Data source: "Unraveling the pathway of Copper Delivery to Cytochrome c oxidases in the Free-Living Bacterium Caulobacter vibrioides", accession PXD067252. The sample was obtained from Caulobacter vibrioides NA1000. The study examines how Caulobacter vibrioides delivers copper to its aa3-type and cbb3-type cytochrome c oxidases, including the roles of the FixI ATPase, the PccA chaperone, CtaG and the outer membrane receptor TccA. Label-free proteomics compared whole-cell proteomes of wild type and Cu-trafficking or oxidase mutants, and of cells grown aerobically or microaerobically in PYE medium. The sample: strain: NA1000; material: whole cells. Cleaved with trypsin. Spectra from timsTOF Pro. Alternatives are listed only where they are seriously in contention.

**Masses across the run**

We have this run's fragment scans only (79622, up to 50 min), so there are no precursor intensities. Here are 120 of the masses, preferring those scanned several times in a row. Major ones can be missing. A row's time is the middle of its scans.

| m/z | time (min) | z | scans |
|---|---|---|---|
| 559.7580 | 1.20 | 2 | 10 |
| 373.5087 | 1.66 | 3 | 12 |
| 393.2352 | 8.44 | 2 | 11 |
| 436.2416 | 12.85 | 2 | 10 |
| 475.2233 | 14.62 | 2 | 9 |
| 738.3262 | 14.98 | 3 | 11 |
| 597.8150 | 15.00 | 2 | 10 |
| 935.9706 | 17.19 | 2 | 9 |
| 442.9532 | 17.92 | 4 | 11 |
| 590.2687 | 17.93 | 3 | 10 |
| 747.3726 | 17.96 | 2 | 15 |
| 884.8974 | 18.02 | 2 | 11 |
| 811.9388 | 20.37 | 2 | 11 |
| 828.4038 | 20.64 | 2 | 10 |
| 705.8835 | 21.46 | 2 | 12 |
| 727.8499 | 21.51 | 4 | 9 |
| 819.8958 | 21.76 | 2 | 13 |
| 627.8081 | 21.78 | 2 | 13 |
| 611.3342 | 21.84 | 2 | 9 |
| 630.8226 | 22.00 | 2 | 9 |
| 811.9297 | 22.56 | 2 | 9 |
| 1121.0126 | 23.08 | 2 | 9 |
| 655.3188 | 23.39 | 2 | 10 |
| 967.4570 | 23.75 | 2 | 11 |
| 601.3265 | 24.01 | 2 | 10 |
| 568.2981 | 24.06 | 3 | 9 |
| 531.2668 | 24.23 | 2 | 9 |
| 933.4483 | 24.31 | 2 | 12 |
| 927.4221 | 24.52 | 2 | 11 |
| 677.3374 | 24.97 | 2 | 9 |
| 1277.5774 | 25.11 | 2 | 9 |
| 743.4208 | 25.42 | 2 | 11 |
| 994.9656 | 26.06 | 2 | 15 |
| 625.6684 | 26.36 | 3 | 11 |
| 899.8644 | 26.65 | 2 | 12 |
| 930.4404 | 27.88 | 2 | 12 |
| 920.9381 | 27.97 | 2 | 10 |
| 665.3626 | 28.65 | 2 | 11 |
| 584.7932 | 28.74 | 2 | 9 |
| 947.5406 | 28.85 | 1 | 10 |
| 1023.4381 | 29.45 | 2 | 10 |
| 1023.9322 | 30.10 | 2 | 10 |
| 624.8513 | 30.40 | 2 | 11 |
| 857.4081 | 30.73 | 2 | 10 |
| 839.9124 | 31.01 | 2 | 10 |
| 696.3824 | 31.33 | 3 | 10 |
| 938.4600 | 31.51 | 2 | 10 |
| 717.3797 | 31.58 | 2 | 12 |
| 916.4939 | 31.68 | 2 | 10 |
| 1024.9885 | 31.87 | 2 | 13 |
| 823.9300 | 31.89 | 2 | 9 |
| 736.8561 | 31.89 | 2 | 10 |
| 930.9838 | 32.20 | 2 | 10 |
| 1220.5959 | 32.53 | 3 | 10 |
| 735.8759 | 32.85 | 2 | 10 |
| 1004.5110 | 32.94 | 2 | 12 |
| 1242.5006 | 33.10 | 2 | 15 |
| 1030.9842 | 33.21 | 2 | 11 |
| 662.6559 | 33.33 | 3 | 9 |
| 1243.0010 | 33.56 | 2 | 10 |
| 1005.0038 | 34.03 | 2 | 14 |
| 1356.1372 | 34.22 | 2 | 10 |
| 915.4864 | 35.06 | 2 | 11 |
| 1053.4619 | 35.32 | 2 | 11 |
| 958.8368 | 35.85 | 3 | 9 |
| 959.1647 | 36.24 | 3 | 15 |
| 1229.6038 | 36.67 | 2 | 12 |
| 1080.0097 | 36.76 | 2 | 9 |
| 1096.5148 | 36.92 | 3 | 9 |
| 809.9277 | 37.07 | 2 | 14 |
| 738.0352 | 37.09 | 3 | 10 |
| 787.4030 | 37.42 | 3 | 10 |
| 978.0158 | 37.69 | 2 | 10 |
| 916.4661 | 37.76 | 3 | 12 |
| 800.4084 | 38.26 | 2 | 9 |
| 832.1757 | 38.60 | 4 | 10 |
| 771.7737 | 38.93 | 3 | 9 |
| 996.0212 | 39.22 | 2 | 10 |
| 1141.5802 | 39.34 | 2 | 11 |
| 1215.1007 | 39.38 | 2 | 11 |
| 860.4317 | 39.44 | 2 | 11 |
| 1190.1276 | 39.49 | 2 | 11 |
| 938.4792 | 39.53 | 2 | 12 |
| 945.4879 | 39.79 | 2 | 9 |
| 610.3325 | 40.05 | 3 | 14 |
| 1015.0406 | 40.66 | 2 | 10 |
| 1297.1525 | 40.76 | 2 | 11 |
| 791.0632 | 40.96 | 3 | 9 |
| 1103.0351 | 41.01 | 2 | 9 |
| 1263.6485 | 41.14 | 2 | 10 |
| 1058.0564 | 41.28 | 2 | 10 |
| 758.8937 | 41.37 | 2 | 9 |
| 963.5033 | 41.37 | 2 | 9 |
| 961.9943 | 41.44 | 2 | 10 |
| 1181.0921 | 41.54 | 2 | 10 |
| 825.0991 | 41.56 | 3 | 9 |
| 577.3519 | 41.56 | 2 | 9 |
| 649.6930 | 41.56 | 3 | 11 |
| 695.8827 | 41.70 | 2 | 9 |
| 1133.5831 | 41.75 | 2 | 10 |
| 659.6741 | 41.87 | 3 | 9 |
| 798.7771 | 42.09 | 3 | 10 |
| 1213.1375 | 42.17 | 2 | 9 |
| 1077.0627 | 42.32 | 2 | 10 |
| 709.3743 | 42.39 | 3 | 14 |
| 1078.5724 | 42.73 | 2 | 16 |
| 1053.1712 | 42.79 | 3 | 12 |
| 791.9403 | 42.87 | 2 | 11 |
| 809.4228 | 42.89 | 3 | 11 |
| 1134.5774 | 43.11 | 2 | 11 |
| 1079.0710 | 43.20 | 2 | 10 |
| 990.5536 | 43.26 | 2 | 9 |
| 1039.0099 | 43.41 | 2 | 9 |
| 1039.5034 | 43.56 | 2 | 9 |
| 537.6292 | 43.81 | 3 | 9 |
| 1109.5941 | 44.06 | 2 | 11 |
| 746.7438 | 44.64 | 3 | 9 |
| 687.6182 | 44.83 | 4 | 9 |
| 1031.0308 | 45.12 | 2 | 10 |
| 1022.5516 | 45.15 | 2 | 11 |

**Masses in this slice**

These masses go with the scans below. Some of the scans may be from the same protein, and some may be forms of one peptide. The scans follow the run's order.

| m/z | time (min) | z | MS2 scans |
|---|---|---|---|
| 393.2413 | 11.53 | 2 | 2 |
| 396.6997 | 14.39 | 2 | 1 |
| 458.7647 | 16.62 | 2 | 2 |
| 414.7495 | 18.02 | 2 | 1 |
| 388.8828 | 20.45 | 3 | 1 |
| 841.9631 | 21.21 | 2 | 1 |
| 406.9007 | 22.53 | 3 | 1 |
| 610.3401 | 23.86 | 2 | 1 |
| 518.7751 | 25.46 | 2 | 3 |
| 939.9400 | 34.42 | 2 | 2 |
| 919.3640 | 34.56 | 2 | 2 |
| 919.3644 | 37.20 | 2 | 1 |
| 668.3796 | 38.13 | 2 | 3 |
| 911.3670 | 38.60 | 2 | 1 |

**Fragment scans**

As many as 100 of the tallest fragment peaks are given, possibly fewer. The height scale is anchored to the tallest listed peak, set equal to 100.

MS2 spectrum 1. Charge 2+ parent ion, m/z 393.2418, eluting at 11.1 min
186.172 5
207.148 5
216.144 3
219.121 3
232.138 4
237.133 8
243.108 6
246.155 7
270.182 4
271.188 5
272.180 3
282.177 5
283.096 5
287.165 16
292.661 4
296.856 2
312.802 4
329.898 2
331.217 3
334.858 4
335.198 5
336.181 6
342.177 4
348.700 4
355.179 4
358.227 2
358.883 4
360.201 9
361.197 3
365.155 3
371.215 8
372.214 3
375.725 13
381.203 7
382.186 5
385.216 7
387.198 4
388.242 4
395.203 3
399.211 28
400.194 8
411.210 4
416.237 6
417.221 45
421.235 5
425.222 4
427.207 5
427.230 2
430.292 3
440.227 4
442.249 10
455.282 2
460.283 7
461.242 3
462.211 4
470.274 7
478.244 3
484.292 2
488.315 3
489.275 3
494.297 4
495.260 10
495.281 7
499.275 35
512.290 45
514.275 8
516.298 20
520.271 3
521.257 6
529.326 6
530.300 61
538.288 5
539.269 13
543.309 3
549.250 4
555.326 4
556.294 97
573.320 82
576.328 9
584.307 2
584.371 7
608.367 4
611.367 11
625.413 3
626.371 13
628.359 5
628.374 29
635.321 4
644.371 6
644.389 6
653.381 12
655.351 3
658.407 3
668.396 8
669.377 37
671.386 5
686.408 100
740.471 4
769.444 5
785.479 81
Interpretation: VLGGAGRR, 98%
Source protein: Large ribosomal subunit protein uL14 (rplN, B8H4E4)
Peaks accounted for: 331.217 [y2 +RR], 388.242 [y3 +G], 516.298 [y5 +GA], 573.320 [y6 +G], 287.165 [y6++], 686.408 [y7 +L], 270.182 [b3 +VLG], 611.367 [b7], 371.215 [y3-NH3], 442.249 [y4-NH3], 499.275 [y5-NH3], 556.294 [y6-NH3], 669.377 [y7-NH3], 335.198 [y7-NH3++], 785.479 [precursor], 243.108 [internal-GGAG]

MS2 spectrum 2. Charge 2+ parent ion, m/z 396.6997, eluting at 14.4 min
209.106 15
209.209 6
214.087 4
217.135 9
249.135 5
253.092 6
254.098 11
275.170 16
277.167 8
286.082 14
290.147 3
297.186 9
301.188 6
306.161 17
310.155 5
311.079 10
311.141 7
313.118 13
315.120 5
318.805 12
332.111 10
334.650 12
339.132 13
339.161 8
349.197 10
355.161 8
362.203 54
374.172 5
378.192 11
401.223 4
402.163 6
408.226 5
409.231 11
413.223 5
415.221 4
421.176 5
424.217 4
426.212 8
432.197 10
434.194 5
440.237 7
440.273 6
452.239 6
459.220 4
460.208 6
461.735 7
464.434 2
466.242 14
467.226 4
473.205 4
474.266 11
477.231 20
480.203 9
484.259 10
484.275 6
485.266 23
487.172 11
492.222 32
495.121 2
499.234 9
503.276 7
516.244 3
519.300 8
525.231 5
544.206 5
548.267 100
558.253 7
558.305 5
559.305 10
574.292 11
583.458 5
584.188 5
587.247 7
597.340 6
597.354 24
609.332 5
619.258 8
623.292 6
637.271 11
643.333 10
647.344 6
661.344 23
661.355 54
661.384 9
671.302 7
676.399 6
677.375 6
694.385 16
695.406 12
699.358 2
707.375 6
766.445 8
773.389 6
Interpretation: MLADSGAK, 99%
Source protein: 3-hydroxyisobutyryl-CoA hydrolase (CCNA_01414, A0A0H3C7V7)
Peaks accounted for: 275.170 [y3 +GAK], 362.203 [y4 +S], 477.231 [y5 +D], 548.267 [y6 +A], 661.355 [y7 +L], 459.220 [y5-H2O], 460.208 [y5-NH3], 217.135 [a2]
Probably mixed in: HDPAAPIAHTR [z=3] - 253.092 [b2], 413.223 [y3], 484.259 [y4], 492.222 [b5], 773.389 [b8]

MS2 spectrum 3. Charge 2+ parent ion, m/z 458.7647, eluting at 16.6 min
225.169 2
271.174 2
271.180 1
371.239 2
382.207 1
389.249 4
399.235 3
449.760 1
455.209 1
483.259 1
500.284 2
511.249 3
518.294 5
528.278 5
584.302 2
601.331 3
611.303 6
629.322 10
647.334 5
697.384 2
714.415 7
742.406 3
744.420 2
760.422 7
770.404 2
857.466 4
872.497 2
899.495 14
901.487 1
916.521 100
Interpretation: RIEETLR, 99%
Source protein: 3-hydroxyisobutyryl-CoA hydrolase (CCNA_01414, A0A0H3C7V7)
Peaks accounted for: 389.249 [y3 +TLR], 518.294 [y4 +E], 647.334 [y5 +E], 760.422 [y6 +I], 399.235 [b3 +RIE], 528.278 [b4 +E], 629.322 [b5 +T], 742.406 [b6 +L], 271.174 [y2-NH3], 500.284 [y4-H2O], 382.207 [b3-NH3], 511.249 [b4-NH3], 611.303 [b5-H2O], 371.239 [a3], 601.331 [a5], 714.415 [a6], 449.760 [precursor-H2O++], 916.521 [precursor]

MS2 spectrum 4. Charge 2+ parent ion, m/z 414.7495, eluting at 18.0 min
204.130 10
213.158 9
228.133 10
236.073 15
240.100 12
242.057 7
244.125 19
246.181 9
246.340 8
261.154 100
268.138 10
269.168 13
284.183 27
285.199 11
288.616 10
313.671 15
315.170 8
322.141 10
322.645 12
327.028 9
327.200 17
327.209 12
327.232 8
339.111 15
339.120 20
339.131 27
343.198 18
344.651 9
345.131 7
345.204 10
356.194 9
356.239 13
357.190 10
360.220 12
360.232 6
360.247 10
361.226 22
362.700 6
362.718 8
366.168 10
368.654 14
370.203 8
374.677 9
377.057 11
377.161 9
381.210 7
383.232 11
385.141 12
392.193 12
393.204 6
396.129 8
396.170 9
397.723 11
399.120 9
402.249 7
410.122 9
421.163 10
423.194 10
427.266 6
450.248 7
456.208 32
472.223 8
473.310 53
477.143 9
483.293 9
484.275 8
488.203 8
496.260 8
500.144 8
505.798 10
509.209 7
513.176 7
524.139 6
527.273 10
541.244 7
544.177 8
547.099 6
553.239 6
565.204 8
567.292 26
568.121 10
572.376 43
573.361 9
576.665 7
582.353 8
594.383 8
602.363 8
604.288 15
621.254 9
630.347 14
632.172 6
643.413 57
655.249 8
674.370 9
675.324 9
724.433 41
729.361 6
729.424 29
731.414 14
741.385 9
Interpretation: NAAVIVNK, 99%
Source protein: Large ribosomal subunit protein uL14 (rplN, B8H4E4)
Peaks accounted for: 261.154 [y2 +NK], 360.220 [y3 +V], 473.310 [y4 +I], 572.376 [y5 +V], 643.413 [y6 +A], 356.194 [b4], 244.125 [y2-NH3], 343.198 [y3-NH3], 240.100 [b3-NH3], 327.200 [internal-IVN]

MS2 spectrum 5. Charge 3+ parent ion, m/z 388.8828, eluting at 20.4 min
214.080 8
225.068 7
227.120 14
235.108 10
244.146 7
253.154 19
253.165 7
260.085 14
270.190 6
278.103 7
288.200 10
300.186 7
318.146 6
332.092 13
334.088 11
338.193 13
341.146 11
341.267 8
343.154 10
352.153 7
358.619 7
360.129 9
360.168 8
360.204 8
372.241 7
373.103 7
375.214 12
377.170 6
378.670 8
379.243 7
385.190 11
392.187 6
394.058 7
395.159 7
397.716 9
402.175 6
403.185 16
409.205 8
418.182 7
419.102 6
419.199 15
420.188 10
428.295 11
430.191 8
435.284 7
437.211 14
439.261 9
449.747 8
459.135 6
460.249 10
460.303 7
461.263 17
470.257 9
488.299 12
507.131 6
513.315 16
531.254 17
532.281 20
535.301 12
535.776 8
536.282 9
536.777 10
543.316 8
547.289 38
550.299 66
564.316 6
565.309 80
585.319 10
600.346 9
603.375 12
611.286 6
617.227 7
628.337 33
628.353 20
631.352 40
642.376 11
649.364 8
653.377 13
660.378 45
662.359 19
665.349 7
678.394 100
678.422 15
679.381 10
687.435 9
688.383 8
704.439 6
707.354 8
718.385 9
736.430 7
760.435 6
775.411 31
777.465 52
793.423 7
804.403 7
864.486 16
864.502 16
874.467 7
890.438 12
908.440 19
Interpretation: KDGSVIRFDK, 95%
Source protein: Large ribosomal subunit protein uL14 (rplN, B8H4E4)
Peaks accounted for: 409.205 [y3 +FDK], 565.309 [y4 +R], 678.394 [y5 +I], 777.465 [y6 +V], 864.486 [y7 +S], 461.263 [y8++ +G], 600.346 [b6], 392.187 [y3-NH3], 547.289 [y4-H2O], 660.378 [y5-H2O], 760.435 [y6-NH3]

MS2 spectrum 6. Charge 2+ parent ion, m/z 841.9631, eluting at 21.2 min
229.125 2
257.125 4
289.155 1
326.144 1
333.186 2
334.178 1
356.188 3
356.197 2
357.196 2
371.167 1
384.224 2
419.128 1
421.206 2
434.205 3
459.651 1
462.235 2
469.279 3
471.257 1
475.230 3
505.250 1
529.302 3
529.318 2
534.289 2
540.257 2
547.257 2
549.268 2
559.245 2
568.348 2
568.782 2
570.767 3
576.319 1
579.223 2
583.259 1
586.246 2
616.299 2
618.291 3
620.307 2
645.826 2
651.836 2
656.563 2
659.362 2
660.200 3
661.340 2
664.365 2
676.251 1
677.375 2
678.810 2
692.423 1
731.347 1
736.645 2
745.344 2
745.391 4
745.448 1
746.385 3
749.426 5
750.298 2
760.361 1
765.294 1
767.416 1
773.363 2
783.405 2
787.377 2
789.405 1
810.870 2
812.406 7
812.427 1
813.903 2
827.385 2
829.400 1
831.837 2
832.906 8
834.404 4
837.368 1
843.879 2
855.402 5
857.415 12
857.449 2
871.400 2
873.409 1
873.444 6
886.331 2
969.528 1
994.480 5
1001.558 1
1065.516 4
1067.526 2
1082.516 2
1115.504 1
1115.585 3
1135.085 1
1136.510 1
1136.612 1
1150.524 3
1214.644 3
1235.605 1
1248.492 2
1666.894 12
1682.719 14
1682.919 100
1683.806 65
Compared with scan 4, this peptide measures about 854.43 Da heavier. Shared peaks include that scan's b4. Moved by the same mass: that scan's y2 to 1115.585 (y10 here), y3 to 1214.644 (y11 here).
Interpretation: NAAVIVNKQSEPVGTR, 90%
Source protein: Large ribosomal subunit protein uL14 (rplN, B8H4E4)
Peaks accounted for: 333.186 [y3 +GTR], 529.302 [y5 +PV], 745.391 [y7 +SE], 873.444 [y8 +Q], 1115.585 [y10 +NK], 1214.644 [y11 +V], 664.365 [y12++ +I], 749.426 [y14++ +AV], 257.125 [b3 +NAA], 356.188 [b4 +V], 469.279 [b5 +I], 568.348 [b6 +V], 1136.612 [b11-H2O], 746.385 [b15-NH3++], 1682.919 [precursor]

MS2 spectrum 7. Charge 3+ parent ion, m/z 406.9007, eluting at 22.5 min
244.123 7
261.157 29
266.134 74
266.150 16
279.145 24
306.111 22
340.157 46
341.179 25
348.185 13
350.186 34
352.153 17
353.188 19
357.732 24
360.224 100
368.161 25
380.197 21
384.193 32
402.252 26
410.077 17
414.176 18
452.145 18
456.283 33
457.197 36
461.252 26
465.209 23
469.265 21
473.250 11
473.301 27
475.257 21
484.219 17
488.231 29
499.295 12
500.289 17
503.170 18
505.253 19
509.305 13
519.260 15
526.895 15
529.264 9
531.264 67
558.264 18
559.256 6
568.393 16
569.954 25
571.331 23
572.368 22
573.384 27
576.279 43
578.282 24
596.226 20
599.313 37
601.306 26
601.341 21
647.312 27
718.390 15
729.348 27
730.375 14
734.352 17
Against scan 4, the neutral mass is about 390.20 Da heavier. Recurring here: that scan's y2, y3, y4 and y5.
Interpretation: FDKNAAVIVNK, 99%
Source protein: Large ribosomal subunit protein uL14 (rplN, B8H4E4)
Peaks accounted for: 261.157 [y2 +NK], 360.224 [y3 +V], 473.301 [y4 +I], 572.368 [y5 +V], 357.732 [y7++ +AA], 576.279 [b5], 647.312 [b6 +A], 456.283 [y4-NH3], 244.123 [b4-H2O++], 558.264 [b5-H2O], 559.256 [b5-NH3], 729.348 [b7-NH3]

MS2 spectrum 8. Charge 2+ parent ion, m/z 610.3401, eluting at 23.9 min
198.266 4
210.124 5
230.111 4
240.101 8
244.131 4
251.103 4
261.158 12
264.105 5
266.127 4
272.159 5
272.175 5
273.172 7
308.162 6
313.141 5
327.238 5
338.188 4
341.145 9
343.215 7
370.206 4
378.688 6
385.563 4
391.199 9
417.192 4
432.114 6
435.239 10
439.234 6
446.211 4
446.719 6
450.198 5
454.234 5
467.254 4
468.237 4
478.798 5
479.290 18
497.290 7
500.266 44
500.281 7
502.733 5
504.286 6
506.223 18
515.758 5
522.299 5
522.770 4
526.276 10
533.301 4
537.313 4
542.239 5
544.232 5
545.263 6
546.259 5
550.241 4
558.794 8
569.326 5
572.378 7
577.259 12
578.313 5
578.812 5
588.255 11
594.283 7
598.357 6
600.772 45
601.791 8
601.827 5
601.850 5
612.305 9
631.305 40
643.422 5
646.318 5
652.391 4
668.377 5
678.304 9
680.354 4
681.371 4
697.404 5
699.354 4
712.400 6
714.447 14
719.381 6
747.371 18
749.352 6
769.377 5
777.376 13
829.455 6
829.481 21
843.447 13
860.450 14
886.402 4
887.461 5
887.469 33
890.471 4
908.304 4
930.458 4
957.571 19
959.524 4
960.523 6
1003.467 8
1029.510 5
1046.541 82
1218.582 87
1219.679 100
Compared with scan 7, the neutral mass is about 0.99 Da heavier. The peaks in common include scan 7's y2 and y5. Shifted by that mass: scan 7's b5 to 577.259.
Interpretation: FDKN[Deamidated]AAVIVNK, 99%
Source protein: Large ribosomal subunit protein uL14 (rplN, B8H4E4)
Peaks accounted for: 261.158 [y2 +NK], 572.378 [y5 +VIV], 643.422 [y6 +A], 714.447 [y7 +A], 829.481 [y8 +N[Deamidated]], 957.571 [y9 +K], 479.290 [y9++], 391.199 [b3 +FDK], 506.223 [b4 +N[Deamidated]], 577.259 [b5 +A], 747.371 [b7 +AV], 860.450 [b8 +I], 959.524 [b9 +V], 244.131 [y2-NH3], 601.827 [precursor-NH3++]

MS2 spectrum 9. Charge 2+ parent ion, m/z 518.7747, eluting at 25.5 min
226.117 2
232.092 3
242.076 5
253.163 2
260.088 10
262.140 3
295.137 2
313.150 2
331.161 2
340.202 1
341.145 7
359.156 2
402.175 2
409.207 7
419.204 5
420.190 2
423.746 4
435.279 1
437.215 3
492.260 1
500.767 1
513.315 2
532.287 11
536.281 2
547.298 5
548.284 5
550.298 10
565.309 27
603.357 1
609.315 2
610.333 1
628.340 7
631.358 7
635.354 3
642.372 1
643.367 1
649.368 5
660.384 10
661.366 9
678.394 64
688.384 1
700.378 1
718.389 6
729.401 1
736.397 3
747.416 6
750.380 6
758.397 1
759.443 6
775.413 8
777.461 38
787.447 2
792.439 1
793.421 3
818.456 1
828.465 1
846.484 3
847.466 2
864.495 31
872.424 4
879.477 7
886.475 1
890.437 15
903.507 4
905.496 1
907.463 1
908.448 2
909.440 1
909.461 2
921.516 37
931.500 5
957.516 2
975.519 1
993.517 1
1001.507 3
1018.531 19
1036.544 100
Relative to scan 5, the neutral mass is about 128.09 Da lighter. Recurring here: that scan's y3, y4, y5, y6 and y7.
Interpretation: DGSVIRFDK, 99%
Source protein: Large ribosomal subunit protein uL14 (rplN, B8H4E4)
Peaks accounted for: 262.140 [y2 +DK], 409.207 [y3 +F], 565.309 [y4 +R], 678.394 [y5 +I], 777.461 [y6 +V], 864.495 [y7 +S], 921.516 [y8 +G], 260.088 [b3 +DGS], 359.156 [b4 +V], 628.340 [b6 +IR], 775.413 [b7 +F], 890.437 [b8 +D], 547.298 [y4-H2O], 548.284 [y4-NH3], 660.384 [y5-H2O], 661.366 [y5-NH3], 846.484 [y7-H2O], 847.466 [y7-NH3], 423.746 [y7-H2O++], 903.507 [y8-H2O], 242.076 [b3-H2O], 341.145 [b4-H2O], 610.333 [b6-H2O], 872.424 [b8-H2O], 232.092 [a3], 331.161 [a4], 747.416 [a7], 1036.544 [precursor], 419.204 [internal-RFD], 532.287 [internal-IRFD]
Probably mixed in: GVKDVVFDR [z=2] - 437.215 [y3], 536.281 [y4], 635.354 [y5], 750.380 [y6]

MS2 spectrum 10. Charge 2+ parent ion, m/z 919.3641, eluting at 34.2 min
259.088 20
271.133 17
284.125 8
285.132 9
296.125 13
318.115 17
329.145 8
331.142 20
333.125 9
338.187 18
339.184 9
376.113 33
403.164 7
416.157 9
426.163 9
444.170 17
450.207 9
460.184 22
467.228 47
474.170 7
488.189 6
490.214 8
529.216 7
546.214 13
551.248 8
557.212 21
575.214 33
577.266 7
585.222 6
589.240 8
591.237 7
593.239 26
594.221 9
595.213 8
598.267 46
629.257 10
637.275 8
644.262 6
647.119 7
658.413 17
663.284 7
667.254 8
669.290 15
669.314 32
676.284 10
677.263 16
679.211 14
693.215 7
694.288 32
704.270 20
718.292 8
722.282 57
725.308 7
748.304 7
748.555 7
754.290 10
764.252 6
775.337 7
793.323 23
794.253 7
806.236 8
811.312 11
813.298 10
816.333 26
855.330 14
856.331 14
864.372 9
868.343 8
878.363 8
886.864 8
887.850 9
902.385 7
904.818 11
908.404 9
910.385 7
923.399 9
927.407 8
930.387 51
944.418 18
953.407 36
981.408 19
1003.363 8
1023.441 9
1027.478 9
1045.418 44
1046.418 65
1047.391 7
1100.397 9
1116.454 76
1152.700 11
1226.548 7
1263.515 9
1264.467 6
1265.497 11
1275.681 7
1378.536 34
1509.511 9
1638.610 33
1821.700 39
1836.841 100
Interpretation: GAAMEDFADNM[Oxidation]AMEYR, 99%
Source protein: 3-hydroxyisobutyryl-CoA hydrolase (CCNA_01414, A0A0H3C7V7)
Peaks accounted for: 338.187 [y2 +YR], 467.228 [y3 +E], 598.267 [y4 +M], 669.314 [y5 +A], 816.333 [y6 +M[Oxidation]], 930.387 [y7 +N], 1045.418 [y8 +D], 1116.454 [y9 +A], 1263.515 [y10 +F], 1378.536 [y11 +D], 754.290 [y12++ +E], 1638.610 [y13 +M], 855.330 [y14++ +A], 331.142 [b4], 460.184 [b5 +E], 575.214 [b6 +D], 722.282 [b7 +F], 793.323 [b8 +A], 981.408 [y8-CH4SO], 811.312 [y13-NH3++], 557.212 [b6-H2O], 704.270 [b7-H2O], 694.288 [a7], 333.125 [internal-NM[Oxidation]A], 403.164 [internal-AAME]

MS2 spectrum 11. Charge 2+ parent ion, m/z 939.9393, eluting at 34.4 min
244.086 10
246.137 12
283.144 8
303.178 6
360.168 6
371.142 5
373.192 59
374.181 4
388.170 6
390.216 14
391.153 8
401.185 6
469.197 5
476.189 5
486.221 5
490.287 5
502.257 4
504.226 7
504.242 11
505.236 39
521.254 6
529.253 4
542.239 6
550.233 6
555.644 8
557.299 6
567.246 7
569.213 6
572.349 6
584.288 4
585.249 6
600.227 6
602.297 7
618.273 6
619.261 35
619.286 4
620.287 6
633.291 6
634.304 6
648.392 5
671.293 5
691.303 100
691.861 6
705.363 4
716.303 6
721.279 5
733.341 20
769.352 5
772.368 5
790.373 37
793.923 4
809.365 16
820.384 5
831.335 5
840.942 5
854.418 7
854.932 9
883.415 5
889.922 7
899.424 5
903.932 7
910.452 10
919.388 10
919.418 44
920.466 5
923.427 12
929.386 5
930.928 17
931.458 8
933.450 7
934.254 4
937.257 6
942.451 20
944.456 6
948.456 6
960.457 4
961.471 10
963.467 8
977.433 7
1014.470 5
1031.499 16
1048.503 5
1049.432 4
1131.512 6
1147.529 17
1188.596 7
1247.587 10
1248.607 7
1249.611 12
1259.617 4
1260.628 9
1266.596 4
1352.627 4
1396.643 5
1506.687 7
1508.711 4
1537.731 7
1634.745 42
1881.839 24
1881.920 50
Interpretation: MIQMQTNLEVADN[Deamidated]SGAR, 99%
Source protein: Large ribosomal subunit protein uL14 (rplN, B8H4E4)
Peaks accounted for: 303.178 [y3 +GAR], 390.216 [y4 +S], 505.236 [y5 +N[Deamidated]], 691.303 [y7 +AD], 790.373 [y8 +V], 919.418 [y9 +E], 1247.587 [y12 +TNL], 1506.687 [y14 +MQ], 1634.745 [y15 +Q], 373.192 [b3 +MIQ], 504.226 [b4 +M], 733.341 [b6 +QT], 960.457 [b8 +NL], 1188.596 [b10 +EV], 1259.617 [b11 +A], 772.368 [y8-H2O], 809.365 [y15-NH3++], 486.221 [b4-H2O], 716.303 [b6-NH3], 942.451 [b8-H2O], 930.928 [precursor-H2O++]

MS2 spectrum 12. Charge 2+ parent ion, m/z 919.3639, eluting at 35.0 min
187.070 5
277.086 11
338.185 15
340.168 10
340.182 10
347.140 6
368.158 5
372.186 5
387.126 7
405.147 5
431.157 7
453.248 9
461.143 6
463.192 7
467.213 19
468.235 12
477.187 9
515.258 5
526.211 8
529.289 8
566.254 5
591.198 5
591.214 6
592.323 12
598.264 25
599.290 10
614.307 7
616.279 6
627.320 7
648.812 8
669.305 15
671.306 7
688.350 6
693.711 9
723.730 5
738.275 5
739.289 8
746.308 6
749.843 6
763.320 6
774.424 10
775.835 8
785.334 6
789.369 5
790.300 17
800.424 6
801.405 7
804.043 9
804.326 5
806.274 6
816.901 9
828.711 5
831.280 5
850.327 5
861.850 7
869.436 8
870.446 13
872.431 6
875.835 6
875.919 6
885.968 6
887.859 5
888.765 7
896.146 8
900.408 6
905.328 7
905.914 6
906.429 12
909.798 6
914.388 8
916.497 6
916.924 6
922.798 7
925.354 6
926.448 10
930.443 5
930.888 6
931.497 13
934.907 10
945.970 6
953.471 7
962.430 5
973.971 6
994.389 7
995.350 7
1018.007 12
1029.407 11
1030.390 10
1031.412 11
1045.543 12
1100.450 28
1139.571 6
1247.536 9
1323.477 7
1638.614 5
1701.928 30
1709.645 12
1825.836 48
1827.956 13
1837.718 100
The same precursor as scan 10. A modification may sit on another residue here, which would move the fragments between the two sites. Recurring here: that scan's y2, y4, y5 and y13.
Interpretation: GAAM[Oxidation]EDFADNMAMEYR, 99%
Source protein: 3-hydroxyisobutyryl-CoA hydrolase (CCNA_01414, A0A0H3C7V7)
Peaks accounted for: 338.185 [y2 +YR], 598.264 [y4 +ME], 669.305 [y5 +A], 914.388 [y7 +NM], 1029.407 [y8 +D], 1100.450 [y9 +A], 1247.536 [y10 +F], 746.308 [y12++ +ED], 1638.614 [y13 +M[Oxidation]], 1709.645 [y14 +A], 347.140 [b4], 591.214 [b6 +ED], 738.275 [b7 +F], 1837.718 [precursor]

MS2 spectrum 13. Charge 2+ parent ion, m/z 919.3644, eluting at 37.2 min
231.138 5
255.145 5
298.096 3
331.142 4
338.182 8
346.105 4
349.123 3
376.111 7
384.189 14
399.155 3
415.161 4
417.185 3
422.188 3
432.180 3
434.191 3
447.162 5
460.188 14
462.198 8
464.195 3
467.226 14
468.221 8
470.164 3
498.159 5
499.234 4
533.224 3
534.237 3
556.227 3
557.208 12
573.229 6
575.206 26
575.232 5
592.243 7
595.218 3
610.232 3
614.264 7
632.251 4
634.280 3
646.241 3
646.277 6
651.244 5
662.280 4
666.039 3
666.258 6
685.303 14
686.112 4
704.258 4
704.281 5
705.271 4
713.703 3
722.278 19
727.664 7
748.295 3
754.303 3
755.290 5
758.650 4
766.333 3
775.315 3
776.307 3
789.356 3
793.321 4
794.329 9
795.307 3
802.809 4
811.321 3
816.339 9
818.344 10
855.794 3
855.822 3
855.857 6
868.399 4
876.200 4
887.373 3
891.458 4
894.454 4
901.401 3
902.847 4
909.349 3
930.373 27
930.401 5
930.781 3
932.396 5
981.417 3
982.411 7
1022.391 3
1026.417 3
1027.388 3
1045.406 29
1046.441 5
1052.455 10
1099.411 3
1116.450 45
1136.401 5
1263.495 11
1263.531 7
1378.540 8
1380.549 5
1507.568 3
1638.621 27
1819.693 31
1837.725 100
The same precursor as scan 10, but 3 min later. A modification may sit on another residue here, which would move the fragments between the two sites. Recurring here: that scan's y6, y7, y8, y9, y10, y11, y12++ and y13.
Interpretation: GAAMEDFADNMAM[Oxidation]EYR, 99%
Source protein: 3-hydroxyisobutyryl-CoA hydrolase (CCNA_01414, A0A0H3C7V7)
Peaks accounted for: 338.182 [y2 +YR], 467.226 [y3 +E], 614.264 [y4 +M[Oxidation]], 685.303 [y5 +A], 816.339 [y6 +M], 930.373 [y7 +N], 1045.406 [y8 +D], 1116.450 [y9 +A], 1263.531 [y10 +F], 632.251 [y10++], 1378.540 [y11 +D], 1507.568 [y12 +E], 754.303 [y12++], 1638.621 [y13 +M], 331.142 [b4], 460.188 [b5 +E], 575.206 [b6 +D], 722.278 [b7 +F], 793.321 [b8 +A], 1022.391 [b10 +DN], 981.417 [y8-CH4SO], 1027.388 [y8-H2O], 1052.455 [y9-CH4SO], 1099.411 [y9-NH3], 557.208 [b6-H2O], 704.281 [b7-H2O], 775.315 [b8-H2O], 1136.401 [b11-NH3], 1837.725 [precursor]

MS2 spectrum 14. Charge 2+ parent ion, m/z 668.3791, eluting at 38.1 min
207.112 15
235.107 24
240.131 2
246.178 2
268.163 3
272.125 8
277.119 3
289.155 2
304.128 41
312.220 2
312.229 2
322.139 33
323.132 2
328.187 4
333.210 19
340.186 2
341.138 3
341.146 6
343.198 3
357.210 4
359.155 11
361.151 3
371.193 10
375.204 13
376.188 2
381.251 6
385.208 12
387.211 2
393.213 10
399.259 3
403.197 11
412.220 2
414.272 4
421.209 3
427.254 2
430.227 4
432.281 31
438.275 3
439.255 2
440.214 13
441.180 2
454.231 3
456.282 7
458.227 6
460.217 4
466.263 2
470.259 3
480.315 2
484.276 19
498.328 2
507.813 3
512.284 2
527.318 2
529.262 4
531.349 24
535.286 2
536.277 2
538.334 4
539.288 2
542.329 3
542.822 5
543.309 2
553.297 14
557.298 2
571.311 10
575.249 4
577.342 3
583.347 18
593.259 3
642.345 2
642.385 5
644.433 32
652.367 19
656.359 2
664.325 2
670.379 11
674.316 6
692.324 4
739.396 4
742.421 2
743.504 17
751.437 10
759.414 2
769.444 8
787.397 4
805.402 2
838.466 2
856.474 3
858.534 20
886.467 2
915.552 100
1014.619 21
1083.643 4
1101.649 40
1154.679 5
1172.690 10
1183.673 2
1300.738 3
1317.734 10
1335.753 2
Interpretation: YASVGDVIVVSVK, 99%
Source protein: Large ribosomal subunit protein uL14 (rplN, B8H4E4)
Peaks accounted for: 246.178 [y2 +VK], 333.210 [y3 +S], 432.281 [y4 +V], 531.349 [y5 +V], 644.433 [y6 +I], 743.504 [y7 +V], 858.534 [y8 +D], 915.552 [y9 +G], 1014.619 [y10 +V], 507.813 [y10++], 1101.649 [y11 +S], 1172.690 [y12 +A], 235.107 [b2 +YA], 322.139 [b3 +S], 421.209 [b4 +V], 593.259 [b6 +GD], 692.324 [b7 +V], 805.402 [b8 +I], 414.272 [y4-H2O], 1083.643 [y11-H2O], 542.329 [y11-H2O++], 542.822 [y11-NH3++], 1154.679 [y12-H2O], 304.128 [b3-H2O], 403.197 [b4-H2O], 460.217 [b5-H2O], 575.249 [b6-H2O], 674.316 [b7-H2O], 787.397 [b8-H2O], 886.467 [b9-H2O], 207.112 [a2], 393.213 [a4], 664.325 [a7], 1335.753 [precursor], 272.125 [internal-VGD], 312.229 [internal-VIV], 328.187 [internal-DVI], 359.155 [internal-SVGD], 371.193 [internal-VGDV], 385.208 [internal-GDVI], 399.259 [internal-IVVS], 427.254 [internal-DVIV]

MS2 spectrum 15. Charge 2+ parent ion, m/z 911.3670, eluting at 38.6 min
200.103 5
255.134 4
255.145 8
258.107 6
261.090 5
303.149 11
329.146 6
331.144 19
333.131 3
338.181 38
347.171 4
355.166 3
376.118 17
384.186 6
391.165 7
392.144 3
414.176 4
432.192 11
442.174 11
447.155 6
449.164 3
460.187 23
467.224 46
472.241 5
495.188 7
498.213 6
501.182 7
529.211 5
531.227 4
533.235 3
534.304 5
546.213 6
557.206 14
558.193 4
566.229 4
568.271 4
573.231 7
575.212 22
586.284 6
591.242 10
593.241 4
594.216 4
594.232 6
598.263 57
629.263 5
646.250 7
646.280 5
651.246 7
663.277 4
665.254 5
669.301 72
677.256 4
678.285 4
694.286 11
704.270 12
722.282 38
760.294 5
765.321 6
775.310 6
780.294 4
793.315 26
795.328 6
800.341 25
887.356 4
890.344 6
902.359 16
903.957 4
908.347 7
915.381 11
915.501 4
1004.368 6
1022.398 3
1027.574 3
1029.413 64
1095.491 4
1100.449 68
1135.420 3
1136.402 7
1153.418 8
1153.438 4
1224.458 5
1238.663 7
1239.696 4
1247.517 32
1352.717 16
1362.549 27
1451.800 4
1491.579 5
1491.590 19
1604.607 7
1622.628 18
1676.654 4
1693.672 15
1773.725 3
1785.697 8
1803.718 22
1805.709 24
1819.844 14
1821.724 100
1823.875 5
Against scan 12, this peptide measures about 15.99 Da lighter. Recurring here: that scan's y2, y4, y5, y8, y9 and y10. Moved by the same mass: scan 12's b4 to 331.144, b6 to 575.212, b7 to 722.282, y13 to 1622.628, y14 to 1693.672.
Interpretation: GAAMEDFADNMAMEYR, 99%
Source protein: 3-hydroxyisobutyryl-CoA hydrolase (CCNA_01414, A0A0H3C7V7)
Peaks accounted for: 338.181 [y2 +YR], 467.224 [y3 +E], 598.263 [y4 +M], 669.301 [y5 +A], 800.341 [y6 +M], 1029.413 [y8 +DN], 1100.449 [y9 +A], 1247.517 [y10 +F], 1362.549 [y11 +D], 1491.590 [y12 +E], 1622.628 [y13 +M], 1693.672 [y14 +A], 200.103 [b3 +GAA], 331.144 [b4 +M], 460.187 [b5 +E], 575.212 [b6 +D], 722.282 [b7 +F], 793.315 [b8 +A], 908.347 [b9 +D], 1022.398 [b10 +N], 1153.438 [b11 +M], 1224.458 [b12 +A], 1604.607 [y13-H2O], 1676.654 [y14-NH3], 442.174 [b5-H2O], 557.206 [b6-H2O], 704.270 [b7-H2O], 775.310 [b8-H2O], 890.344 [b9-H2O], 1004.368 [b10-H2O], 1135.420 [b11-H2O], 1136.402 [b11-NH3], 303.149 [a4], 432.192 [a5], 694.286 [a7], 765.321 [a8], 902.359 [precursor-H2O++], 1821.724 [precursor], 261.090 [internal-ME], 376.118 [internal-MED], 392.144 [internal-EDF], 447.155 [internal-AMED], 449.164 [internal-DFAD], 495.188 [internal-AMEY]

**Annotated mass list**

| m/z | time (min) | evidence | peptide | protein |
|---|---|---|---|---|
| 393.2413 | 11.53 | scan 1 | VLGGAGRR | rplN |
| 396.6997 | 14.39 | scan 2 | MLADSGAK | 3-hydroxyisobutyryl-CoA hydrolase (A0A0H3C7V7) |
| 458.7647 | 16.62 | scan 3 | RIEETLR | 3-hydroxyisobutyryl-CoA hydrolase (A0A0H3C7V7) |
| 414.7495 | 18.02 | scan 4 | NAAVIVNK | rplN |
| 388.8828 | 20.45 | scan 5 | KDGSVIRFDK | rplN |
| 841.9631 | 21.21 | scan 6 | NAAVIVNKQSEPVGTR | rplN |
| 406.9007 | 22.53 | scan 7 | FDKNAAVIVNK | rplN |
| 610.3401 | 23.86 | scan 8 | FDKN[Deamidated]AAVIVNK | rplN |
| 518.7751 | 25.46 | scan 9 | DGSVIRFDK | rplN |
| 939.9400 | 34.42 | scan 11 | MIQMQTNLEVADN[Deamidated]SGAR | rplN |
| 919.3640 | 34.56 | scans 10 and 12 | GAAMEDFADNM[Oxidation]AMEYR | 3-hydroxyisobutyryl-CoA hydrolase (A0A0H3C7V7) |
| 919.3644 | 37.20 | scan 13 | GAAMEDFADNMAM[Oxidation]EYR | 3-hydroxyisobutyryl-CoA hydrolase (A0A0H3C7V7) |
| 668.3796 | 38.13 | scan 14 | YASVGDVIVVSVK | rplN |
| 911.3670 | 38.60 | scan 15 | GAAMEDFADNMAMEYR | 3-hydroxyisobutyryl-CoA hydrolase (A0A0H3C7V7) |

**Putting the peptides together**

- Scans 1, 4, 5, 6, 7, 8, 9, 11 and 14: 8 peptides of Large ribosomal subunit protein uL14 (rplN, B8H4E4). These scans cover residues 1-17, 24-44 and 72-97 of its 122 residues.
- Scans 2, 3, 10, 12, 13 and 15: 3 peptides of 3-hydroxyisobutyryl-CoA hydrolase (CCNA_01414, A0A0H3C7V7). These scans cover residues 71-78, 204-210 and 277-292 of its 350 residues.